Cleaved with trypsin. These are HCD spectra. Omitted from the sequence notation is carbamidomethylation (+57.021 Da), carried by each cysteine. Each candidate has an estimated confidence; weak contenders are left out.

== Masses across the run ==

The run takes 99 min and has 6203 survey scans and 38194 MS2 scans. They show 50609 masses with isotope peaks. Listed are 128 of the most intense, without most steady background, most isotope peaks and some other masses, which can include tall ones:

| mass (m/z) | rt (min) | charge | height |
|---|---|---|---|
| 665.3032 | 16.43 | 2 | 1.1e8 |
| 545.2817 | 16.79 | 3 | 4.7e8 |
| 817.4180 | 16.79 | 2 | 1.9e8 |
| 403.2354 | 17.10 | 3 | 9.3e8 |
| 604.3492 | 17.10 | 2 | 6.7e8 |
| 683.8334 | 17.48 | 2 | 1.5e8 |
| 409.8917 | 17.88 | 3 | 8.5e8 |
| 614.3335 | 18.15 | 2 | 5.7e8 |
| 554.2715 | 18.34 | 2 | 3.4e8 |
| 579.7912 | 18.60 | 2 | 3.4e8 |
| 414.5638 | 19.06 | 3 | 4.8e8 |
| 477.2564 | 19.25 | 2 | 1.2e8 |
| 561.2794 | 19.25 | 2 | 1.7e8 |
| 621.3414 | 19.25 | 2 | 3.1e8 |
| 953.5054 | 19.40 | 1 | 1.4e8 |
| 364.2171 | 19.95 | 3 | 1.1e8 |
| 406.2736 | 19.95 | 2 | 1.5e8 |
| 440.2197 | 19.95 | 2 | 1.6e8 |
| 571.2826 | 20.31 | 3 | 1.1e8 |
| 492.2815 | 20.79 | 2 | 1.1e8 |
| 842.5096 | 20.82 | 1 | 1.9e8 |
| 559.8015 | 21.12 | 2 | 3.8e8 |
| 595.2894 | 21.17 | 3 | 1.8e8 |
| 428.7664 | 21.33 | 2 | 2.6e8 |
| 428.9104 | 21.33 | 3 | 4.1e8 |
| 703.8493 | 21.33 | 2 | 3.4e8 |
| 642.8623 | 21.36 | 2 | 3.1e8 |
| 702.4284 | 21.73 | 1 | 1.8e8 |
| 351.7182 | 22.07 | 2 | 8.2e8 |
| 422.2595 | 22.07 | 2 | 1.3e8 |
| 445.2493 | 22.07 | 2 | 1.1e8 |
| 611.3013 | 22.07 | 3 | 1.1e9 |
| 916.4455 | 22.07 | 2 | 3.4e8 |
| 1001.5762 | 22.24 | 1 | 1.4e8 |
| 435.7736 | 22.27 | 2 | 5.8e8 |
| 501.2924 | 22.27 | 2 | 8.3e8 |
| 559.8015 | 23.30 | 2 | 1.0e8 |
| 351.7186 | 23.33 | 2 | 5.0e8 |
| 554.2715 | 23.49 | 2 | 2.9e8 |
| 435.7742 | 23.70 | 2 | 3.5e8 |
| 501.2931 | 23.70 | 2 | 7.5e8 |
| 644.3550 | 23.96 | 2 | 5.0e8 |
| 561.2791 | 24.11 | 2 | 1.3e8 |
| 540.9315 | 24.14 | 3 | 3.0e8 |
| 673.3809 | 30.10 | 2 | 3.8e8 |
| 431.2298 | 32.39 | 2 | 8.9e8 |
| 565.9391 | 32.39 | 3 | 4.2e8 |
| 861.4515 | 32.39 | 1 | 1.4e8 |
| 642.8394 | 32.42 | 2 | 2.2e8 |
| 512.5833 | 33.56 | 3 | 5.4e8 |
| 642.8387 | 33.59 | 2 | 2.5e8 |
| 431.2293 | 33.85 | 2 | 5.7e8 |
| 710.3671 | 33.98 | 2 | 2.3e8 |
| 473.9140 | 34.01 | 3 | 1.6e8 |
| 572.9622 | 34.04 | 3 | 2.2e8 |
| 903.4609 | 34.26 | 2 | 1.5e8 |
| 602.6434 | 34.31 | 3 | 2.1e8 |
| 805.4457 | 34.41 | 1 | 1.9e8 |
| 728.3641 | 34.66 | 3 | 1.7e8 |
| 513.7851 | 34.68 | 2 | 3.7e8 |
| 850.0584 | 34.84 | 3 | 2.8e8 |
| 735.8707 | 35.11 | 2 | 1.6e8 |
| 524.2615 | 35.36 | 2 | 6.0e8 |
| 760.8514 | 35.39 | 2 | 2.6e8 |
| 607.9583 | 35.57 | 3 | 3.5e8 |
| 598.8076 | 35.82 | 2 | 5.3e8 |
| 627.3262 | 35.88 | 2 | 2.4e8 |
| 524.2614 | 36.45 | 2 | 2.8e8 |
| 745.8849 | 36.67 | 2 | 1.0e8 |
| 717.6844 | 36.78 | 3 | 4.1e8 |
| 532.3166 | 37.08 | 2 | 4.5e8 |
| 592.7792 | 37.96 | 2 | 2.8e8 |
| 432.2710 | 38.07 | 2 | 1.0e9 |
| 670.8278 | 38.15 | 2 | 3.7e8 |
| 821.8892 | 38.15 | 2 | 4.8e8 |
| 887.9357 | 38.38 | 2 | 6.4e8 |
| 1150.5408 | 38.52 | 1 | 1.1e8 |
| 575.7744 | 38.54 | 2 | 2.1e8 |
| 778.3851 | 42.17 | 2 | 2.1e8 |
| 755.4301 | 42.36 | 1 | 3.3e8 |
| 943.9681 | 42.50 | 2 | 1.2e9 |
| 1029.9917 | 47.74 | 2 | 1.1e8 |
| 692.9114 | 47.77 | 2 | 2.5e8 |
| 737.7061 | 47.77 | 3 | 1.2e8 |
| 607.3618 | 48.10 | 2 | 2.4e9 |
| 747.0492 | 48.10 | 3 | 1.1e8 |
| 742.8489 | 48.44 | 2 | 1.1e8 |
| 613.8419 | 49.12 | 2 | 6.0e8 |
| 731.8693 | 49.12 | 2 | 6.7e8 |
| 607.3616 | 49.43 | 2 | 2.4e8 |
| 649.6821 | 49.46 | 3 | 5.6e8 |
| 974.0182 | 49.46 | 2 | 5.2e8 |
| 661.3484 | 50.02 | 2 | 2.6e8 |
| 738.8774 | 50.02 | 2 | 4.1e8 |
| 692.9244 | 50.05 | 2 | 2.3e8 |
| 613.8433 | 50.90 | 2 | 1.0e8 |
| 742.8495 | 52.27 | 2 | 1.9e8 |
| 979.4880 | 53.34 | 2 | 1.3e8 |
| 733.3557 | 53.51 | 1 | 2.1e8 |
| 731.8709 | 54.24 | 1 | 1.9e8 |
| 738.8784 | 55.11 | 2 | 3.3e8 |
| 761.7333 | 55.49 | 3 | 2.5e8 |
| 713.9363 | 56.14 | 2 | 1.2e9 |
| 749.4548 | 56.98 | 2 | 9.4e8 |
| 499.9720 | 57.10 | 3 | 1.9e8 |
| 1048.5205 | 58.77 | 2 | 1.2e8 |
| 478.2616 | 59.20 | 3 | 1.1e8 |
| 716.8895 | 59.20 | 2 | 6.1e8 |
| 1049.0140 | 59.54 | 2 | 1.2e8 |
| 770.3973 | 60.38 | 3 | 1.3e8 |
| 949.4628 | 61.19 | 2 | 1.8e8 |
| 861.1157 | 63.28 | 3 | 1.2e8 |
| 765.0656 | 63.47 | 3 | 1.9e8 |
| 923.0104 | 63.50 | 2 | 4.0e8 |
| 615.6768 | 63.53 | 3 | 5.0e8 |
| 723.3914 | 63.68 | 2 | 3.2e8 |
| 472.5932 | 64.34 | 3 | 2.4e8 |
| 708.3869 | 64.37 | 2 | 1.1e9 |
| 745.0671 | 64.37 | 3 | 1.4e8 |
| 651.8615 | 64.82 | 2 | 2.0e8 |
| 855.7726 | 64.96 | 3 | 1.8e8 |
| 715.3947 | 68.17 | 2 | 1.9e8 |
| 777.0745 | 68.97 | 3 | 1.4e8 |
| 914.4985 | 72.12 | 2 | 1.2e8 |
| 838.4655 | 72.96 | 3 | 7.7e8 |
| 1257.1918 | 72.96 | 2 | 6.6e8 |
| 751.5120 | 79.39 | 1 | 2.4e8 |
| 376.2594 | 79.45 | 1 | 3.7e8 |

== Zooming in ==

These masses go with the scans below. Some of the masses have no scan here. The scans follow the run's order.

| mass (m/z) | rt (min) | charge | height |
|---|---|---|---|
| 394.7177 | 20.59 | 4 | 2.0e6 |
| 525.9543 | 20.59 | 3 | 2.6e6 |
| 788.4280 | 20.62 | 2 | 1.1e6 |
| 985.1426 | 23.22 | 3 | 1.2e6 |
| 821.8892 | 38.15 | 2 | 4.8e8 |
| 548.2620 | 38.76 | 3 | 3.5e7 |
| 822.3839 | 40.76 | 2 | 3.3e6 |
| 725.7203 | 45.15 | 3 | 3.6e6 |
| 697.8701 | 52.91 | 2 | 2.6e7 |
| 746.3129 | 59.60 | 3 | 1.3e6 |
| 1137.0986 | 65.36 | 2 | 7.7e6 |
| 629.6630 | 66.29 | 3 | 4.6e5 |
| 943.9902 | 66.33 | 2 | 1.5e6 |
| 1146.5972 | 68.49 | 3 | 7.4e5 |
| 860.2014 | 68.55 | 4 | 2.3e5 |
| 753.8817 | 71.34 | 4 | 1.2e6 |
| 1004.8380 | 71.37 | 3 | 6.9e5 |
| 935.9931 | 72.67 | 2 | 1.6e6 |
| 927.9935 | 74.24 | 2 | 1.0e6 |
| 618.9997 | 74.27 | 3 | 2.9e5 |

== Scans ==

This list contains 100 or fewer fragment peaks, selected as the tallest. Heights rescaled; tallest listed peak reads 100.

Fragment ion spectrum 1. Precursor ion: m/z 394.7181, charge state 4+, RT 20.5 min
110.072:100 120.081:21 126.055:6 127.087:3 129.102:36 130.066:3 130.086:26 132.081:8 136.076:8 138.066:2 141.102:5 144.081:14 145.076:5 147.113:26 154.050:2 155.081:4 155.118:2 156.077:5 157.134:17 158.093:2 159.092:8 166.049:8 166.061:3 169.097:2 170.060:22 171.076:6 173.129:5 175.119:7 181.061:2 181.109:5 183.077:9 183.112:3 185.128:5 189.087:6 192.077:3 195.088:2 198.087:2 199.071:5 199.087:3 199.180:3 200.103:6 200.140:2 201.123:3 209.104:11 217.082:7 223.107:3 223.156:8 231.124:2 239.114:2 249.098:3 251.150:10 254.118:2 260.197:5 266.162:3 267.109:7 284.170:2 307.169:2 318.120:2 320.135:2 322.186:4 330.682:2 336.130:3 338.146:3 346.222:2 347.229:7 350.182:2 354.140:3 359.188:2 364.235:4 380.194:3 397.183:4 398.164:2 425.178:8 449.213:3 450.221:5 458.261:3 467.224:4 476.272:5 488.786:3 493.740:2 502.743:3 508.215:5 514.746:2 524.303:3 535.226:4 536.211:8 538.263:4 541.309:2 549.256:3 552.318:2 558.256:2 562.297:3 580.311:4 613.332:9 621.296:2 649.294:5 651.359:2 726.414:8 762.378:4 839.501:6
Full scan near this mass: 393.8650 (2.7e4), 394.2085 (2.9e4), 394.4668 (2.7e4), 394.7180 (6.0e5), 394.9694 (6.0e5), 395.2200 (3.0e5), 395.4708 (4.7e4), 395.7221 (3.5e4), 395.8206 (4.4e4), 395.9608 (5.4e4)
Peptide matches:
1. LAQSEAHIIHESLK - high
Assignments: {"Imm-H": 110.072, "y1-H2O": 129.102, "y1-NH3": 130.086, "y1": 147.113, "a2": 157.134, "y5": 613.332, "y6": 726.414, "internal-SEAH": 425.178, "y3": 347.229, "y7": 839.501, "y4": 476.272, "b2": 185.128, "y2": 260.197, "internal-IHES": 467.224, "y10-NH3++": 580.311, "internal-AHI": 322.186, "internal-HII": 364.235, "y4-H2O": 458.261, "internal-IHE": 380.194, "internal-HES": 354.140, "y8++": 488.786, "internal-HES-H2O": 336.130, "y9++": 524.303, "internal-EAH": 338.146, "y5++": 307.169, "internal-EAH-H2O": 320.135}

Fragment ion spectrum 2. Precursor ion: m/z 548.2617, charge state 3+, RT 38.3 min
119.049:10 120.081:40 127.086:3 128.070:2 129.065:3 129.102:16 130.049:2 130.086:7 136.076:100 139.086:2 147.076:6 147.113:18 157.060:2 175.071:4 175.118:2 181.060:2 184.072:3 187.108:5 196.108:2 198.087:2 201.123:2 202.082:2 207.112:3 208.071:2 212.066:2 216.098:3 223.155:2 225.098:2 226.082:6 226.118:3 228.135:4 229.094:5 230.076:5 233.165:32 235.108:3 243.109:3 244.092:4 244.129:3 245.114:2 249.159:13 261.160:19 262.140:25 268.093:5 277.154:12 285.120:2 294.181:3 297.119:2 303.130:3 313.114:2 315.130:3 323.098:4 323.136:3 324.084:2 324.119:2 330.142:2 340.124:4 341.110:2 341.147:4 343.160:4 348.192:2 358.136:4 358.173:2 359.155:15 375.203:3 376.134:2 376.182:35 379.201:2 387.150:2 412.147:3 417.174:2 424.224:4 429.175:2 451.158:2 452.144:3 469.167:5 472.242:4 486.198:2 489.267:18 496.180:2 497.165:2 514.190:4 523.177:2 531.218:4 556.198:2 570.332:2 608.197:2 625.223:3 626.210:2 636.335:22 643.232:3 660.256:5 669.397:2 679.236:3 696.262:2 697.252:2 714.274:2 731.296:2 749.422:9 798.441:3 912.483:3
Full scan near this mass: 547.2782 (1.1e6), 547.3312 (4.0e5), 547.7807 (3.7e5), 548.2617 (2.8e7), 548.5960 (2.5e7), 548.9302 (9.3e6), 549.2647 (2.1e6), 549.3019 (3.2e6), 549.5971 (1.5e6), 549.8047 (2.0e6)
Peptide matches:
1. SSQNNEAYLFINDK - high
Assignments: {"Imm-Y": 136.076, "Imm-F": 120.081, "y3": 376.182, "internal-LF-CO": 233.165, "y2": 262.140, "y5": 636.335, "internal-LF": 261.160, "y1": 147.113, "y4": 489.267, "y1-H2O": 129.102, "y3-NH3": 359.155, "internal-YL-CO": 249.159, "internal-YL": 277.154, "y6": 749.422, "y1-NH3": 130.086, "internal-NE-H2O": 226.082, "a2": 147.076, "internal-NN": 229.094, "b6": 660.256, "internal-ND": 230.076, "b5-NH3": 514.190, "internal-IND": 343.160, "internal-YLF": 424.224, "internal-NNE": 358.136, "b2": 175.071, "internal-NNE-H2O": 340.124, "b5": 531.218, "internal-NE": 244.092, "internal-IN": 228.135, "y4-NH3": 472.242, "y7": 912.483, "internal-AY-CO": 207.112, "internal-QN": 243.109, "internal-SQ": 216.098, "b6-NH3": 643.232, "y2-H2O": 244.129, "internal-NEA": 315.130, "internal-FIN": 375.203, "internal-AY": 235.108, "b3": 303.130, "b2-H2O": 157.060, "b4": 417.174, "b7-NH3": 714.274, "internal-NNEA": 429.175, "internal-AYL": 348.192, "b7": 731.296, "internal-ND-CO": 202.082, "internal-SQN": 330.142, "internal-SQ-H2O": 198.087, "b3-H2O": 285.120, "y2-NH3": 245.114, "y3-H2O": 358.173, "internal-QNNE": 486.198, "internal-NEA-H2O": 297.119}

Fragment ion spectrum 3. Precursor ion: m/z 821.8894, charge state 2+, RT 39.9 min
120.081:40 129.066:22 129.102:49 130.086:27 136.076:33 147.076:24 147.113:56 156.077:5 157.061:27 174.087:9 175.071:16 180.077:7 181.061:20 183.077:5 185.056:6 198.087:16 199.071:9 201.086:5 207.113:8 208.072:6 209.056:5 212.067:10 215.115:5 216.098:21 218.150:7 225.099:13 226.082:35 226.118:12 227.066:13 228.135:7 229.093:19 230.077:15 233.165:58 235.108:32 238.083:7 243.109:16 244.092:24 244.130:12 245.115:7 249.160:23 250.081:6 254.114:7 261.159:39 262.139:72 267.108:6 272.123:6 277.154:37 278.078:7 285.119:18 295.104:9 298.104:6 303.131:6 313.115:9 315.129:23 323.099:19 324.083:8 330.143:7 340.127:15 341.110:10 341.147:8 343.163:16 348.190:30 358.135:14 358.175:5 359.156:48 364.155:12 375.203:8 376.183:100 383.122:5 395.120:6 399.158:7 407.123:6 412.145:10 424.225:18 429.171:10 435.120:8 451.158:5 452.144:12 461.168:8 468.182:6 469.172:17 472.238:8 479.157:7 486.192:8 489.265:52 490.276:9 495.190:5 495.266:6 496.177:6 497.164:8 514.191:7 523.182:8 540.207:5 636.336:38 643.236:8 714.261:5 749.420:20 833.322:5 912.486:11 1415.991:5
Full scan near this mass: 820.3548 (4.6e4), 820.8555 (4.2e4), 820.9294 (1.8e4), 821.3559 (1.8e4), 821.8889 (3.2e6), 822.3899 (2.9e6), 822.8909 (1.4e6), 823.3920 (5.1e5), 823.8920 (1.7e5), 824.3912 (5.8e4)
Same neutral mass as scan 2, at another charge, but 2 min later. The peaks in common include scan 2's b3, y1, y2, y3, y4, y5, y6 and y7.
Peptide matches:
1. SSQNNEAYLFINDK - high
Assignments: {"y3": 376.183, "y2": 262.139, "y1": 147.113, "y4": 489.265, "y1-H2O": 129.102, "y3-NH3": 359.156, "Imm-F": 120.081, "y5": 636.336, "Imm-Y": 136.076, "internal-AYL": 348.190, "y1-NH3": 130.086, "b2-H2O": 157.061, "a2": 147.076, "internal-NEA": 315.129, "y6": 749.420, "internal-YLF": 424.225, "b3-H2O": 285.119, "b2": 175.071, "internal-IND": 343.163, "internal-NNE-H2O": 340.127, "internal-NNE": 358.135, "y2-H2O": 244.130, "y7": 912.486, "internal-NNEA": 429.171, "y4-NH3": 472.238, "b6-NH3": 643.236, "internal-FIN": 375.203, "internal-QNNE": 486.192, "b4-H2O": 399.158, "internal-SQN": 330.143, "y2-NH3": 245.115, "b5-NH3": 514.191, "b3": 303.131, "y3-H2O": 358.175}

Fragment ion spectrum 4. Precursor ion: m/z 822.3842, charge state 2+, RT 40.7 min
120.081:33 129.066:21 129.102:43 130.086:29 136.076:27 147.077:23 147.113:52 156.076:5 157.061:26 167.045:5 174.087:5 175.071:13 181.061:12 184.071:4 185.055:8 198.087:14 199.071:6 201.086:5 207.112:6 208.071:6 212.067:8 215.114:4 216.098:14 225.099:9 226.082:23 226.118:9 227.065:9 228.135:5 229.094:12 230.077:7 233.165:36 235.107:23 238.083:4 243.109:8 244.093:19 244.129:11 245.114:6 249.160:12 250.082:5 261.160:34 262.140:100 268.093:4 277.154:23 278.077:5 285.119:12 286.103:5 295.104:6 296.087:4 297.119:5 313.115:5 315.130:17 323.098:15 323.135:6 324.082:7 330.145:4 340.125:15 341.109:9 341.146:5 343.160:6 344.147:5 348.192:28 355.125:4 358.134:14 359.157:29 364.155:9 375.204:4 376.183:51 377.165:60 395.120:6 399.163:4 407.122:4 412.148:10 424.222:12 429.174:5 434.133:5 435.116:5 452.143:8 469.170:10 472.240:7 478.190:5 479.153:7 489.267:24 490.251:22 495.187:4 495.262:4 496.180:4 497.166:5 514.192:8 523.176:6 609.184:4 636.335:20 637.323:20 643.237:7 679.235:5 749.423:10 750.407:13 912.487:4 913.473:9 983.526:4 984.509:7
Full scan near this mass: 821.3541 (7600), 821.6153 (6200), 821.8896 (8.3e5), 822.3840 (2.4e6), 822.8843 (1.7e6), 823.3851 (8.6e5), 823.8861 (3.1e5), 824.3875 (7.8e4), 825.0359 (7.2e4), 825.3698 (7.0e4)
Compared with scan 3, the neutral mass is about 0.99 Da heavier. The peaks in common include scan 3's b2, y1 and y2. Moved by the same mass: scan 3's y3 to 377.165, y4 to 490.251, y5 to 637.323, y6 to 750.407, y7 to 913.473.
Peptide matches:
1. SSQNNEAYLFIN(deam)DK - medium
2. SSQNN(deam)EAYLFINDK - very low
Assignments, assuming the first: {"y2": 262.140, "y3": 377.165, "y1": 147.113, "y1-H2O": 129.102, "Imm-F": 120.081, "y3-H2O": 359.157, "y1-NH3": 130.086, "internal-AYL": 348.192, "Imm-Y": 136.076, "b2-H2O": 157.061, "internal-LFIN(deam)": 489.267, "a2": 147.077, "y4": 490.251, "y5": 637.323, "internal-NEA": 315.130, "internal-NNE-H2O": 340.125, "internal-NNE": 358.134, "y6": 750.407, "b2": 175.071, "b3-H2O": 285.119, "internal-YLF": 424.222, "y2-H2O": 244.129, "y7": 913.473, "b5-NH3": 514.192, "b6-NH3": 643.237, "y4-H2O": 472.240, "y8": 984.509, "y2-NH3": 245.114, "internal-NEA-H2O": 297.119, "internal-NEAY": 478.190, "internal-IN(deam)D": 344.147, "internal-NNEA": 429.174, "b3-NH3": 286.103, "internal-AYLF": 495.262, "b4-H2O": 399.163}

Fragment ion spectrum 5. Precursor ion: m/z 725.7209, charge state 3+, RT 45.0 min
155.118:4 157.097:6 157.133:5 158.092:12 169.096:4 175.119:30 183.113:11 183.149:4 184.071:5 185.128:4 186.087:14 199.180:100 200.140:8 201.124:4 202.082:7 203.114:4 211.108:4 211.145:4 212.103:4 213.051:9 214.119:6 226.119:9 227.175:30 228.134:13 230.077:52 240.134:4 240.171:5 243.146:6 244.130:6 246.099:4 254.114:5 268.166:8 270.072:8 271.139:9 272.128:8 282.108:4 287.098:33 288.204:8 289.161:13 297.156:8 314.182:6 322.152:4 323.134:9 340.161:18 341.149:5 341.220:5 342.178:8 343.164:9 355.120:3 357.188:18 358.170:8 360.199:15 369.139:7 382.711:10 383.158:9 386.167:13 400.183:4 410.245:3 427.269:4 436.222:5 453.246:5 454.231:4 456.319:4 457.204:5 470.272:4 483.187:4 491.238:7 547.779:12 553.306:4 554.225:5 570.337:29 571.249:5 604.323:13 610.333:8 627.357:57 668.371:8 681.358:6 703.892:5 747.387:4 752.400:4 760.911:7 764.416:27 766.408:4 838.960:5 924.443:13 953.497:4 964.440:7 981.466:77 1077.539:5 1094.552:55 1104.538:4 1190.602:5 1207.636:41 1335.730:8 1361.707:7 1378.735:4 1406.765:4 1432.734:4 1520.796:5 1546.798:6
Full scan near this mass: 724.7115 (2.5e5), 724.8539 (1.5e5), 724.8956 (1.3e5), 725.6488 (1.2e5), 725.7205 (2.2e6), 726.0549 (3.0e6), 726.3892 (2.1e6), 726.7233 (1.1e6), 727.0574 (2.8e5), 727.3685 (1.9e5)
Peptide matches: no confident match

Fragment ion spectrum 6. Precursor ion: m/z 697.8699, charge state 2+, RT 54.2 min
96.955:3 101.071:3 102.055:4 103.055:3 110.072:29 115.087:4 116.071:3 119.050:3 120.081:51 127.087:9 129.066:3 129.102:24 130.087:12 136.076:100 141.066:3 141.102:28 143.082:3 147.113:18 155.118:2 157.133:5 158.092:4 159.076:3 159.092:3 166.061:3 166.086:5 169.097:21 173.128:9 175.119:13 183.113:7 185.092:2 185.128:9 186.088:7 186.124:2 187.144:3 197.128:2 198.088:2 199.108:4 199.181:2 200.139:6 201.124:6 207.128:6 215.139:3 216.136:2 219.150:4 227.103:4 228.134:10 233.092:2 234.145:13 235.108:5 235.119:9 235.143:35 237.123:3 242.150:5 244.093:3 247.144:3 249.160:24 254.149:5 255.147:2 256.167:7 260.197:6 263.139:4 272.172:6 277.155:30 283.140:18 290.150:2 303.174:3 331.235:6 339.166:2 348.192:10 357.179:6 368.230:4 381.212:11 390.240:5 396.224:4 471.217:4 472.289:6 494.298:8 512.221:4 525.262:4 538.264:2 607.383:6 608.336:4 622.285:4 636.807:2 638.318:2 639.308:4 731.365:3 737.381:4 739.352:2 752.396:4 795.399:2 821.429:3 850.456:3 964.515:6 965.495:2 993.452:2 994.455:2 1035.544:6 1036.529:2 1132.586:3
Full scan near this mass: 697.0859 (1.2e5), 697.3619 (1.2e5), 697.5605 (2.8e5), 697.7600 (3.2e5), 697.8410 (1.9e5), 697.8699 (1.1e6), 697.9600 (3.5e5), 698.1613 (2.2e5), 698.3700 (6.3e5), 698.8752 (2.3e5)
Peptide matches:
1. YVPANLENIFSK - high
Assignments: {"Imm-Y": 136.076, "Imm-F": 120.081, "a2": 235.143, "y1-H2O": 129.102, "y1": 147.113, "internal-PAN": 283.140, "y2": 234.145, "y1-NH3": 130.087, "y3": 381.212, "internal-IFS": 348.192, "y4": 494.298, "y9": 1035.544, "y8": 964.515, "internal-NLE": 357.179, "internal-PANLEN": 639.308, "y6": 737.381, "internal-NLEN": 471.217, "Imm-E": 102.055, "b2": 263.139, "internal-PANL": 396.224, "y5": 608.336, "internal-PANLE": 525.262, "y10": 1132.586, "y7": 850.456, "y2-H2O": 216.136, "internal-NLE-H2O": 339.166}

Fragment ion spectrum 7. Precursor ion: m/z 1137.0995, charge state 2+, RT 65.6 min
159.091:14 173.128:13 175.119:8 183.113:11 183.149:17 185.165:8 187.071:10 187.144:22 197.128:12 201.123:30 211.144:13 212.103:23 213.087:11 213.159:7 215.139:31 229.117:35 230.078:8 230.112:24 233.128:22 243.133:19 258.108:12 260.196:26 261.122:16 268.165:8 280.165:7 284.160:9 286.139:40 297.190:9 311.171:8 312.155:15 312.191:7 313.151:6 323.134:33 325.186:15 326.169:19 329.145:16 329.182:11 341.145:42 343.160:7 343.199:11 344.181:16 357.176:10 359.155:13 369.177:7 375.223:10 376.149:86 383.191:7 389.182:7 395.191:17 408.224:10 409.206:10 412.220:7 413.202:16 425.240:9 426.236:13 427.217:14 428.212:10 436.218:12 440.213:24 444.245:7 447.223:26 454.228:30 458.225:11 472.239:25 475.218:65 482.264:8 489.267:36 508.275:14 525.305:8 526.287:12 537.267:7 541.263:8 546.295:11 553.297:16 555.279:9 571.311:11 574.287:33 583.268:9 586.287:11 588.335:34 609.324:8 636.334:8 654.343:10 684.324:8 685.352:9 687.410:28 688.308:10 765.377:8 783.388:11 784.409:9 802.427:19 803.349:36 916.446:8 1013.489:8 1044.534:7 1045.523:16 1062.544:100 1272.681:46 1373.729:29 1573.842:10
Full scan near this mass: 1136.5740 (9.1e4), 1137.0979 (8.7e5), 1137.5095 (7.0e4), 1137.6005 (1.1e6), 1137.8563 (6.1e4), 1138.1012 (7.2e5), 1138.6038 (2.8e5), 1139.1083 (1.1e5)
Peptide matches:
1. VEGATLETVTPIPYDVVNDLK - high
Assignments: {"y9": 1062.544, "internal-PYD": 376.149, "internal-PYDV": 475.218, "y11": 1272.681, "b3": 286.139, "y4": 489.267, "b2": 229.117, "y5": 588.335, "internal-PYDVV": 574.287, "a2": 201.123, "y12": 1373.729, "y2": 260.196, "y4-NH3": 472.239, "b5-H2O": 440.213, "internal-GAT": 230.112, "internal-GAT-H2O": 212.103, "internal-TLE-H2O": 326.169, "y7": 802.427, "y9-NH3": 1045.523, "internal-TLE": 344.181, "internal-VND": 329.145, "b6-H2O": 553.297, "internal-EGAT": 359.155, "internal-EGA": 258.108, "internal-GATL": 343.199, "internal-PIPYD": 586.287, "b8-H2O": 783.388, "a4": 329.182, "b6": 571.311, "b5": 458.225, "internal-DVVN": 428.212, "b4": 357.176, "y3": 375.223, "y14": 1573.842, "internal-PIPYDV": 685.352, "internal-NDL": 343.160, "y9-H2O": 1044.534, "internal-TPI": 312.191}

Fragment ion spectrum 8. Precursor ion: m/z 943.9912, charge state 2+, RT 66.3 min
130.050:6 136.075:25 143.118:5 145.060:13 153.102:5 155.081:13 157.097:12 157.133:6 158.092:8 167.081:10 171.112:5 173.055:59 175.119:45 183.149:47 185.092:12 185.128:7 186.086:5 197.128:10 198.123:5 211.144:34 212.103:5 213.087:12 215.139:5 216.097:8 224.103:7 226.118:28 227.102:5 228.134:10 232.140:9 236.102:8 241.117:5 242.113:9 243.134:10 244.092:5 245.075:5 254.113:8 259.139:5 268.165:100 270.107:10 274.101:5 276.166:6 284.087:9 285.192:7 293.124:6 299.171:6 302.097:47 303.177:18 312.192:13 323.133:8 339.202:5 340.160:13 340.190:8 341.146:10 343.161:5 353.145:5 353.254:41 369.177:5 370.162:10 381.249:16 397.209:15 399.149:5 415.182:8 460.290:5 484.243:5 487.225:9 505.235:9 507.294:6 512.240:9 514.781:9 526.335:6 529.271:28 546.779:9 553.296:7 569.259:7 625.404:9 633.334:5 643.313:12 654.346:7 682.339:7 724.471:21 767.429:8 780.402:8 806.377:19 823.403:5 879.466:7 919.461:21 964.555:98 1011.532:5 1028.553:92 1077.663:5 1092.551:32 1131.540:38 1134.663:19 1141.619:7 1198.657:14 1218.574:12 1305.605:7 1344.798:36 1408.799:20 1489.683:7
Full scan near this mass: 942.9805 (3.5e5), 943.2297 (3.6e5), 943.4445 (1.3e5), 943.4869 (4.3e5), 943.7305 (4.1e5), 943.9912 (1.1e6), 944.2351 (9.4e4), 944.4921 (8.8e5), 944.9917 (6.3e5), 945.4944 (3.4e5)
Peptide matches:
1. GDELPLGIPQLM(ox)M(ox)ALTR - high
Assignments: {"y9-CH4SO": 1028.553, "b2": 173.055, "b3": 302.097, "y1": 175.119, "y9": 1092.551, "y13-CH4SO": 1408.799, "y11-CH4SO": 1198.657, "a2": 145.060, "y9++": 546.779, "y9-CH4SO++": 514.781, "b3-H2O": 284.087, "b4": 415.182, "y1-NH3": 158.092, "b7": 682.339, "a7": 654.346, "y2": 276.166, "a3": 274.101, "y4": 460.290, "y2-NH3": 259.139}

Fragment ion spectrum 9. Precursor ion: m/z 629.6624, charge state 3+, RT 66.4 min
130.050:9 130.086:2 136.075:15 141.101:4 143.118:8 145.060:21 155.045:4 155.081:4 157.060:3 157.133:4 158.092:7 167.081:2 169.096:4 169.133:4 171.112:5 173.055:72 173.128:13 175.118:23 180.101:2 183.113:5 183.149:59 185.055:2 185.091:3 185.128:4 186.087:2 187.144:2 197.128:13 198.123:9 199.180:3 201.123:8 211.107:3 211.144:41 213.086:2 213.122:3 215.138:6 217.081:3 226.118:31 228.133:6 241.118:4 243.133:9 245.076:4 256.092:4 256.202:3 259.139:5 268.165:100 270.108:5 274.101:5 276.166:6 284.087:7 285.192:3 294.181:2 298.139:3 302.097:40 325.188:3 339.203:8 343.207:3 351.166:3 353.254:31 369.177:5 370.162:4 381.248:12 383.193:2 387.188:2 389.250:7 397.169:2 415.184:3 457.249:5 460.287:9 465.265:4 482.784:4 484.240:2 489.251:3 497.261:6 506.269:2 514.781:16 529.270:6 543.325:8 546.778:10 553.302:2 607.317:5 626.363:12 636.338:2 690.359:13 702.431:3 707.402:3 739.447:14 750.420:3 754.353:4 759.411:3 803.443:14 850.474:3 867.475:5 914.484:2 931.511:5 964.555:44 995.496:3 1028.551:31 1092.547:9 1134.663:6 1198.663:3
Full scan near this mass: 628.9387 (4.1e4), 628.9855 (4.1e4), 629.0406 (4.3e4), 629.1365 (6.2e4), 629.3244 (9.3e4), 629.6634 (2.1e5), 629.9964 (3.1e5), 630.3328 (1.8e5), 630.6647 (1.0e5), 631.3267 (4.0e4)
Same neutral mass as scan 8, at another charge and at about the same time. Recurring here: scan 8's b2, b3, b4, y1, y2, y4, y9 and y9++.
Peptide matches:
1. GDELPLGIPQLM(ox)M(ox)ALTR - high
Assignments: {"internal-PLG": 268.165, "b2": 173.055, "b3": 302.097, "y9-CH4SO": 1028.551, "y1": 175.118, "a2": 145.060, "y9-CH4SO++": 514.781, "y7-CH4SO": 803.443, "y6-CH4SO": 690.359, "internal-LPLG": 381.248, "y9++": 546.778, "y4": 460.287, "y9": 1092.547, "y5-CH4SO": 543.325, "internal-IPQ": 339.203, "b3-H2O": 284.087, "y1-NH3": 158.092, "y3": 389.250, "y2": 276.166, "y2-NH3": 259.139, "a3": 274.101, "y5": 607.317, "y6": 754.353, "b2-H2O": 155.045, "b4": 415.184, "y8": 995.496, "y8-H2O++": 489.251, "y11-CH4SO": 1198.663, "a4": 387.188, "b4-H2O": 397.169}

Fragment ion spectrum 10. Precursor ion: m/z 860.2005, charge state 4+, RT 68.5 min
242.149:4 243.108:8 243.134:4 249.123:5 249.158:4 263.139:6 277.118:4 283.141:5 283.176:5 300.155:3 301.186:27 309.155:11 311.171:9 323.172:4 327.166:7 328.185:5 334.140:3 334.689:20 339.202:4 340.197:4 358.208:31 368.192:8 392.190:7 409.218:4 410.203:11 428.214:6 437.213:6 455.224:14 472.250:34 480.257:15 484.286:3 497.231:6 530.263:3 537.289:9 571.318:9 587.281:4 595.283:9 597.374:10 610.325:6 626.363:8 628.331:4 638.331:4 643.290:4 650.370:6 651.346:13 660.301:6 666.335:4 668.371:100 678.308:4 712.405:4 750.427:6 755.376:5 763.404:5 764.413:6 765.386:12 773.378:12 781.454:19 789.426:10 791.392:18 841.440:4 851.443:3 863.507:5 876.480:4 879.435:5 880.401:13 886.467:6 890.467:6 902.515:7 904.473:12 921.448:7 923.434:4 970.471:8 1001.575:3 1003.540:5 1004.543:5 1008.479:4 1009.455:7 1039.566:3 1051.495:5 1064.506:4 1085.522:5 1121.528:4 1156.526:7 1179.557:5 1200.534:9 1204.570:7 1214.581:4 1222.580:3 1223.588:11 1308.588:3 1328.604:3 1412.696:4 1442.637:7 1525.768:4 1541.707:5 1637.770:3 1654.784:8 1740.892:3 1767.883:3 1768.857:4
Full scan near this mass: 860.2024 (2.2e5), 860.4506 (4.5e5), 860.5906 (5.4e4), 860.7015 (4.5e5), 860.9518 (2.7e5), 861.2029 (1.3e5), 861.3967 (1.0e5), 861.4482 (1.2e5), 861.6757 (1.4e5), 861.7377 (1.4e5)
Peptide matches:
1. LPAGTTSYLVNQDDEEDLRLVDLVIPVNGPGK - fairly high
Assignments: {"y7": 668.371, "y5": 472.250, "y4": 358.208, "y3": 301.186, "y7++": 334.689, "y8": 781.454, "b8": 791.392, "y5-NH3": 455.224, "y7-NH3": 651.346, "b8-H2O": 773.378, "b9": 904.473, "internal-PVN": 311.171, "y6": 571.318, "internal-PVNG": 368.192, "internal-NQ": 243.108, "internal-PAGT": 327.166, "internal-PAGTT": 428.214, "b9-H2O": 886.467, "b10 isotope": 1004.543, "y3-H2O": 283.176, "b10": 1003.540, "internal-LVD": 328.185, "b22-NH3++": 1214.581, "a9": 876.480, "y4-H2O": 340.197, "b7": 628.331, "b4": 339.202, "internal-RLVD": 484.286, "y19++": 1039.566}

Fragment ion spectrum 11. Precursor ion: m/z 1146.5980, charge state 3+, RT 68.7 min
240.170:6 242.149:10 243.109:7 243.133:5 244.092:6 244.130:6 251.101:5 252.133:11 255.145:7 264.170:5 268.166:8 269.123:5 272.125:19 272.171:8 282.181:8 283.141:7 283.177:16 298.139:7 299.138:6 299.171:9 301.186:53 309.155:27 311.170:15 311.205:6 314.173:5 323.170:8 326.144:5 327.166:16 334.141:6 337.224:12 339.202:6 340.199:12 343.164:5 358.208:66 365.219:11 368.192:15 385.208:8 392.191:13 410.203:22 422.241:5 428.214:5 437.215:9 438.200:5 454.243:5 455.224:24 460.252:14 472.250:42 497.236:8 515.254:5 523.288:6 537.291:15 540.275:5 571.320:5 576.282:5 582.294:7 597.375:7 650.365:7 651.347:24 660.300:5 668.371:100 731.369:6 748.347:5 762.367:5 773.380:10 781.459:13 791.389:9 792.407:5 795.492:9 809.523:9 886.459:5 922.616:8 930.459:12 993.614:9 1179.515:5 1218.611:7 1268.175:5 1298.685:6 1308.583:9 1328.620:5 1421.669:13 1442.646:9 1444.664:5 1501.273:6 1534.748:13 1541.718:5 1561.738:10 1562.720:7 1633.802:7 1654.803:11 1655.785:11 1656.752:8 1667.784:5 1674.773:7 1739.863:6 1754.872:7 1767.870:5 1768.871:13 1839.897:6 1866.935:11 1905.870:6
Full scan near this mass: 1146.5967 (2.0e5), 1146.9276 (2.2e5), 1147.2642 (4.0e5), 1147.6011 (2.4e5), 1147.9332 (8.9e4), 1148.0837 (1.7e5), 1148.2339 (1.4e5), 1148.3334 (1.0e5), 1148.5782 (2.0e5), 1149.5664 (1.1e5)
Same neutral mass as scan 10, in a different charge state and at about the same time. Shared peaks include that scan's b4, b8, y3, y4, y5, y6, y7 and y8.
Peptide matches:
1. LPAGTTSYLVNQDDEEDLRLVDLVIPVNGPGK - fairly high
Assignments: {"y7": 668.371, "y4": 358.208, "y3": 301.186, "y5": 472.250, "y5-NH3": 455.224, "y7-NH3": 651.347, "y3-H2O": 283.177, "internal-PAGT": 327.166, "internal-PVN": 311.170, "internal-PVNG": 368.192, "y8": 781.459, "y4-H2O": 340.199, "b8-H2O": 773.380, "b8": 791.389, "y10": 993.614, "y15++": 795.492, "b3": 282.181, "a4": 311.205, "b6-H2O": 523.288, "b4": 339.202, "b5-H2O": 422.241, "b3-H2O": 264.170, "b9-H2O": 886.459, "y6": 571.320, "internal-NGP": 269.123, "internal-NGPG": 326.144, "internal-PAGTT": 428.214}

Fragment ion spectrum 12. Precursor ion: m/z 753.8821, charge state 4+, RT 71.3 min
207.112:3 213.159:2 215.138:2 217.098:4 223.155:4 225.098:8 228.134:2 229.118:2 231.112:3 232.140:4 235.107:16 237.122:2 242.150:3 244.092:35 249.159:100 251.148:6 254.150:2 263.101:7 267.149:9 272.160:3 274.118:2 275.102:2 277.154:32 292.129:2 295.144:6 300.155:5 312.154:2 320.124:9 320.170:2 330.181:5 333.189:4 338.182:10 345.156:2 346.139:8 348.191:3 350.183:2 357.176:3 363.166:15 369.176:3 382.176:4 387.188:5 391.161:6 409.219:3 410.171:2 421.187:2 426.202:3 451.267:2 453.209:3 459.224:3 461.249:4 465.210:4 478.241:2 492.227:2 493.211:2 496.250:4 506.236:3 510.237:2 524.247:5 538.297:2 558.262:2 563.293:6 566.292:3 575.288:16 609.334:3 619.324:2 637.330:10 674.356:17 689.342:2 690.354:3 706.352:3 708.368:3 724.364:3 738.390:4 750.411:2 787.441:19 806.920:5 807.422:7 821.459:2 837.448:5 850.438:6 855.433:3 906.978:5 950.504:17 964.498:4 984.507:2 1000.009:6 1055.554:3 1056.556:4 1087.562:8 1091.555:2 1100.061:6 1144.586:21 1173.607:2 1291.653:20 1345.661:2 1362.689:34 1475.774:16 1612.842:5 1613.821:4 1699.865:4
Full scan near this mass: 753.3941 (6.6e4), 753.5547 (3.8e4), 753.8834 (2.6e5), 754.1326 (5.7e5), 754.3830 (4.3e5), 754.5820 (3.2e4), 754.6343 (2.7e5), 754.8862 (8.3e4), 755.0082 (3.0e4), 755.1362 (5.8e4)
Peptide matches:
1. YLAGDFFSLADLSHLAFGHYLVNQTGR - high
Assignments: {"a2": 249.159, "internal-AGD": 244.092, "y12": 1362.689, "b2": 277.154, "y10": 1144.586, "y11": 1291.653, "y7": 787.441, "y8": 950.504, "y6": 674.356, "y13": 1475.774, "internal-FS": 235.107, "y5": 575.288, "internal-LSH": 338.182, "y11-H2O++": 637.330, "internal-FF-CO": 267.149, "internal-GDF": 320.124, "internal-SH": 225.098, "y9": 1087.562, "internal-DF": 263.101, "y14++ isotope": 807.422, "y18++": 1000.009, "internal-FF": 295.144, "internal-AGDF": 391.161, "y20++": 1100.061, "internal-HL": 251.148, "y15++": 850.438, "y14": 1612.842, "internal-LAD": 300.155, "internal-SLAD": 387.188, "y14++": 806.920, "y16++": 906.978, "b3-H2O": 330.181, "y3": 333.189, "y15": 1699.865, "y19++": 1056.556, "y2": 232.140, "internal-FFS": 382.176, "y4": 461.249, "internal-HL-CO": 223.155, "y17++": 964.498, "internal-FS-H2O": 217.098, "y13++": 738.390, "b3": 348.191, "internal-LAGD": 357.176, "internal-SHLA": 409.219, "internal-DLSH": 453.209, "internal-LAG": 242.150, "internal-FS-CO": 207.112, "internal-SLA": 272.160, "internal-SLA-H2O": 254.150, "internal-DL": 229.118, "y5-NH3": 558.262, "y21++": 1173.607, "y20-NH3++": 1091.555, "internal-LSHL": 451.267, "internal-LSH-H2O": 320.170, "y12-NH3": 1345.661, "internal-DFF": 410.171, "internal-LV": 213.159}

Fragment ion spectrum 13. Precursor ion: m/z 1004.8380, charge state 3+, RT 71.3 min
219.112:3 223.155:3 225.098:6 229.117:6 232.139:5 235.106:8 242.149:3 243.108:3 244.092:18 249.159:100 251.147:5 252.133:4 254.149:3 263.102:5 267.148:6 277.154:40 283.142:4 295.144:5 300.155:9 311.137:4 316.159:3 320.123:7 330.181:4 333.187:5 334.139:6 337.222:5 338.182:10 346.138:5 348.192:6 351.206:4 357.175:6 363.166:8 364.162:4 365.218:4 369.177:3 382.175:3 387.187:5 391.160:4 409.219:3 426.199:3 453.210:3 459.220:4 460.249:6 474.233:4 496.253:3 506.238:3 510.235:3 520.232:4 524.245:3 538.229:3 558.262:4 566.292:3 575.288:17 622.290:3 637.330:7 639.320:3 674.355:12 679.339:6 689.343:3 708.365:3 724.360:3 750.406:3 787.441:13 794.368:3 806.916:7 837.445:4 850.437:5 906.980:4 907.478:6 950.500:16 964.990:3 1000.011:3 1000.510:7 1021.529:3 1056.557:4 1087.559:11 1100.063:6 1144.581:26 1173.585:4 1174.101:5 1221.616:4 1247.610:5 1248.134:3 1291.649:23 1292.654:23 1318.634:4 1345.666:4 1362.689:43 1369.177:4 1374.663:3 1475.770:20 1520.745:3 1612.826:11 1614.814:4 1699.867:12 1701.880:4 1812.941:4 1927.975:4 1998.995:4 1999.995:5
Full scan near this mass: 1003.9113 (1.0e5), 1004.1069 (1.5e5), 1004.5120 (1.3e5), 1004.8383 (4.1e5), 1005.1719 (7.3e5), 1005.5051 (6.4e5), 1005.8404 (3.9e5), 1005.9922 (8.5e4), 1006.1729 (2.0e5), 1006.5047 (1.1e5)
The same neutral mass as scan 12, in a different charge state and at about the same time. Shared peaks include that scan's y14++, y15, y15++, y16++, y18++, y19++, y20++ and y21++.
Peptide matches:
1. YLAGDFFSLADLSHLAFGHYLVNQTGR - high
Assignments: {"a2": 249.159, "y12": 1362.689, "b2": 277.154, "y10": 1144.581, "y11 isotope": 1292.654, "y11": 1291.649, "y13": 1475.770, "internal-AGD": 244.092, "y5": 575.288, "y8": 950.500, "y7": 787.441, "y15": 1699.867, "y6": 674.355, "y14": 1612.826, "y9": 1087.559, "internal-LSH": 338.182, "internal-LAD": 300.155, "internal-FS": 235.106, "y11-H2O++": 637.330, "internal-GDF": 320.123, "y18++ isotope": 1000.510, "y14++": 806.916, "b3": 348.192, "internal-SH": 225.098, "internal-DL": 229.117, "y20++": 1100.063, "internal-FF-CO": 267.148, "internal-LAGD": 357.175, "y16++ isotope": 907.478, "internal-FF": 295.144, "y15++": 850.437, "internal-DF": 263.102, "internal-SLAD": 387.187, "y3": 333.187, "y18 isotope": 1999.995, "y2": 232.139, "y16": 1812.941, "b5": 520.232, "y12-NH3": 1345.666, "internal-FFS-H2O": 364.162, "y19++": 1056.557, "internal-AGDF": 391.160, "y17": 1927.975, "y5-NH3": 558.262, "b3-H2O": 330.181, "y16++": 906.980, "y21++": 1173.585, "y18": 1998.995, "internal-NQ": 243.108, "y18++": 1000.011, "internal-LAG": 242.149, "internal-FFS": 382.175, "internal-SHLA": 409.219, "internal-DLSH": 453.210, "y3-NH3": 316.159, "internal-AF": 219.112}

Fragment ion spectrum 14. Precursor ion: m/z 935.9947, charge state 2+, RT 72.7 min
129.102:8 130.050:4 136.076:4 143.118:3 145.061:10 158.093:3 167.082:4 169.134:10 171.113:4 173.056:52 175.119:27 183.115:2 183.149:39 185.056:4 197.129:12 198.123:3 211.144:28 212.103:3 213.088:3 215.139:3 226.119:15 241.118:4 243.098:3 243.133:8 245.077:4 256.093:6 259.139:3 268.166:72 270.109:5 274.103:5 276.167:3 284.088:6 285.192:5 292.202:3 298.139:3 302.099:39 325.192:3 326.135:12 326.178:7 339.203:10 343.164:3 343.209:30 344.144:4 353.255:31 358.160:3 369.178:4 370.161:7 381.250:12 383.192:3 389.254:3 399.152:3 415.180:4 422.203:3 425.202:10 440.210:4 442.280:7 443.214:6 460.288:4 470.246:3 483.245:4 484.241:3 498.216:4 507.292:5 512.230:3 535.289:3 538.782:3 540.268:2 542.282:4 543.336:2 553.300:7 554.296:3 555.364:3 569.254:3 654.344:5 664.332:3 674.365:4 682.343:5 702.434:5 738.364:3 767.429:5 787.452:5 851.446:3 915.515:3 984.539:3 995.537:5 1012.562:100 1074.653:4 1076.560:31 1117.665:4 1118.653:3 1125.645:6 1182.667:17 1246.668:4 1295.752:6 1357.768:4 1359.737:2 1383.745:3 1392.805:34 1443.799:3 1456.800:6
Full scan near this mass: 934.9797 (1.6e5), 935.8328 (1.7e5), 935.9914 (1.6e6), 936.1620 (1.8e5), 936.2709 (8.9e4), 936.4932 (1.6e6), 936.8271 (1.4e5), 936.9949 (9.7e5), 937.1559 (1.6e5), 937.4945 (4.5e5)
Relative to scan 9, this peptide measures about 15.99 Da lighter. Recurring here: scan 9's b2, b3, b4, y1, y2, y3 and y4. Shifted by that mass, divided by the ion's charge: scan 9's y6 to 738.364, y9 to 1076.560, y9++ to 538.782.
Peptide matches:
1. GDELPLGIPQLM(ox)MALTR - low
2. GDELPLGIPQLMM(ox)ALTR - low
Assignments, assuming the first: {"y9-CH4SO": 1012.562, "internal-PLG": 268.166, "b2": 173.056, "b3": 302.099, "y13-CH4SO": 1392.805, "y9": 1076.560, "y1": 175.119, "y11-CH4SO": 1182.667, "internal-LPLG": 381.250, "a2": 145.061, "internal-IPQ": 339.203, "y4-H2O": 442.280, "b3-H2O": 284.088, "y10-CH4SO": 1125.645, "y13": 1456.800, "y12-CH4SO": 1295.752, "a3": 274.103, "a7": 654.344, "y7-CH4SO": 787.452, "b7": 682.343, "y11": 1246.668, "y4": 460.288, "b4": 415.180, "y6-CH4SO": 674.365, "y2": 276.167, "a5": 484.241, "y3": 389.254, "y6": 738.364, "y1-NH3": 158.093, "y8-CH4SO": 915.515, "y9++": 538.782, "y7": 851.446, "b5": 512.230, "y2-NH3": 259.139, "b7-H2O": 664.332, "internal-DEL": 358.160, "y12": 1359.737}

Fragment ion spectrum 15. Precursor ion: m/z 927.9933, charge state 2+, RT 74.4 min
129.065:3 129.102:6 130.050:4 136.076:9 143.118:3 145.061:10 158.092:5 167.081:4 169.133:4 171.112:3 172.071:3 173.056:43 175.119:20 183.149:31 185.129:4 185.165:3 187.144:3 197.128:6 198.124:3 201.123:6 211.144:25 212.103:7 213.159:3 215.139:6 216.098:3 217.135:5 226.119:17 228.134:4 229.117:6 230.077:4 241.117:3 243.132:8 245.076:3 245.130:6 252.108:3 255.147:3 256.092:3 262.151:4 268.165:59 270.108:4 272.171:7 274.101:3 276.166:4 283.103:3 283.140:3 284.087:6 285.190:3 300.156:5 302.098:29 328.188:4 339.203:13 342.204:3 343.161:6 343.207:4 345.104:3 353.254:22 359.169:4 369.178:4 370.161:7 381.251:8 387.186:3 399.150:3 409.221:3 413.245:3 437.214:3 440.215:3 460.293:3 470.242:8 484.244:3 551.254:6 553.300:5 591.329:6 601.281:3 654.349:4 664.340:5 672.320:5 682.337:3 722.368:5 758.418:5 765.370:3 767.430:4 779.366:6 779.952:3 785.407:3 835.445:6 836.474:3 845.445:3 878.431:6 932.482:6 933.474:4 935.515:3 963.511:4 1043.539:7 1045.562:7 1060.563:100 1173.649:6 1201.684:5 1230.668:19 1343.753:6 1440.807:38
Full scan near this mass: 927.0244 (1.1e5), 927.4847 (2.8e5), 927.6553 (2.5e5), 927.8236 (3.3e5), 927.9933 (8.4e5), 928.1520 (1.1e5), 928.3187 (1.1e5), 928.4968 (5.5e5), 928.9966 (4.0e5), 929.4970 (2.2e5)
Compared with scan 9, the neutral mass is about 31.99 Da lighter. Recurring here: that scan's b2, b3, y1 and y2. Moved by the same mass: that scan's y6 to 722.368, y8 to 963.511, y9 to 1060.563.
Peptide matches:
1. GDELPLGIPQLMMALTR - high
Assignments: {"y9": 1060.563, "internal-PLG": 268.165, "b2": 173.056, "y13": 1440.807, "internal-LP-CO": 183.149, "b3": 302.098, "internal-LP": 211.144, "y1": 175.119, "y11": 1230.668, "internal-PQ": 226.119, "internal-IPQ": 339.203, "a2": 145.061, "internal-EL": 243.132, "internal-LPLG": 381.251, "internal-PQLM": 470.242, "y9-NH3": 1043.539, "y10": 1173.649, "internal-LT": 215.139, "internal-LT-H2O": 197.128, "y7": 835.445, "b3-H2O": 284.087, "y5": 591.329, "y12": 1343.753, "internal-LM": 245.130, "internal-PQLMMA": 672.320, "internal-LM-CO": 217.135, "y1-NH3": 158.092, "y6": 722.368, "y8": 963.511, "internal-AL": 185.129, "y2": 276.166, "a7": 654.349, "internal-LG-CO": 143.118, "internal-DE": 245.076, "b7": 682.337, "internal-PQ-CO": 198.124, "internal-LT-CO": 187.144, "a3": 274.101, "internal-LG": 171.112, "internal-PQLMM": 601.281}

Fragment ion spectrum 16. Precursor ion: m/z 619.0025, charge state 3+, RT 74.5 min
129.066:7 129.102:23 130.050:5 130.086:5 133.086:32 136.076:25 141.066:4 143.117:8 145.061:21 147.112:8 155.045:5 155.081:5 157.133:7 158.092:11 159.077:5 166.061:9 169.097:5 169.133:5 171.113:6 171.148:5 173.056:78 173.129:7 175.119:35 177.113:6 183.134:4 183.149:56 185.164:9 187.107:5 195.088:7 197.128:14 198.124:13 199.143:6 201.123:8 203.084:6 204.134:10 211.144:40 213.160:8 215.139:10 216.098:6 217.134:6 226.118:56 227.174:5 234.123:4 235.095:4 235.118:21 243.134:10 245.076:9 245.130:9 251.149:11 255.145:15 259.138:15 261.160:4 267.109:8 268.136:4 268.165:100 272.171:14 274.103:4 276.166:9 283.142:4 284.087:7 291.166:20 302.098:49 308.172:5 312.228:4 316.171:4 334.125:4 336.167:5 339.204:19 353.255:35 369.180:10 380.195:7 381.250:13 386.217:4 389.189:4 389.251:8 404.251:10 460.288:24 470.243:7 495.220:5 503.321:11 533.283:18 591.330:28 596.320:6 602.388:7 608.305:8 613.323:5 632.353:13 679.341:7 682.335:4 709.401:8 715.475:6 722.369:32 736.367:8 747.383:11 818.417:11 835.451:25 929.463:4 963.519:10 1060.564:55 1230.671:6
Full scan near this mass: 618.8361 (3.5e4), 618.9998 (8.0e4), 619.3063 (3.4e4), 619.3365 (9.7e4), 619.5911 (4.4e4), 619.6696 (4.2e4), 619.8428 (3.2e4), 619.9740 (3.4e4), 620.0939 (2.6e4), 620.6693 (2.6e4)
Same neutral mass as scan 15, in a different charge state and at about the same time. Recurring here: that scan's y1, y2, y5, y6, y7, y8, y9 and y11.
Peptide matches:
1. GDELPLGIPQLMMALTR - fairly high
Assignments: {"internal-PLG": 268.165, "b2": 173.056, "y9": 1060.564, "b3": 302.098, "y1": 175.119, "y6": 722.369, "y5": 591.330, "y7": 835.451, "y4": 460.288, "a2": 145.061, "internal-IPQ": 339.204, "y2-NH3": 259.138, "internal-LPLG": 381.250, "y1-NH3": 158.092, "y8": 963.519, "y2": 276.166, "y3": 389.251, "b3-H2O": 284.087, "internal-PQLM": 470.243, "y11": 1230.671, "parent-NH3+++": 613.323, "b2-H2O": 155.045, "b7": 682.335, "internal-MMA": 334.125, "a3": 274.103, "internal-MAL": 316.171}

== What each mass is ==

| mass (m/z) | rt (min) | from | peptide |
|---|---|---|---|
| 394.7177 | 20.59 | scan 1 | LAQSEAHIIHESLK |
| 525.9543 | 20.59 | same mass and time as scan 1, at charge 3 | LAQSEAHIIHESLK |
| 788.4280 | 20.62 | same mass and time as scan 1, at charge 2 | LAQSEAHIIHESLK |
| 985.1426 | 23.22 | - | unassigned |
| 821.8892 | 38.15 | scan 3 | SSQNNEAYLFINDK |
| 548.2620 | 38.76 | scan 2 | SSQNNEAYLFINDK |
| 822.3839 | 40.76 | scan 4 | SSQNNEAYLFIN(deam)DK (site uncertain) |
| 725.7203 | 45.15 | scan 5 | unassigned |
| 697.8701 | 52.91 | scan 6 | YVPANLENIFSK |
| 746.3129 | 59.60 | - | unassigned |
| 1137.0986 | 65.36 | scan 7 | VEGATLETVTPIPYDVVNDLK |
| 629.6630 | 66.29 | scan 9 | GDELPLGIPQLM(ox)M(ox)ALTR |
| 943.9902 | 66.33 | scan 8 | GDELPLGIPQLM(ox)M(ox)ALTR |
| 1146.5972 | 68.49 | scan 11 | LPAGTTSYLVNQDDEEDLRLVDLVIPVNGPGK |
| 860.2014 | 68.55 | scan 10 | LPAGTTSYLVNQDDEEDLRLVDLVIPVNGPGK |
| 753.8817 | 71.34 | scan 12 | YLAGDFFSLADLSHLAFGHYLVNQTGR |
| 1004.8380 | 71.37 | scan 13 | YLAGDFFSLADLSHLAFGHYLVNQTGR |
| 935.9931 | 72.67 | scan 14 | GDELPLGIPQLM(ox)MALTR (site uncertain) |
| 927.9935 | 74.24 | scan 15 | GDELPLGIPQLMMALTR |
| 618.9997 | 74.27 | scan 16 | GDELPLGIPQLMMALTR |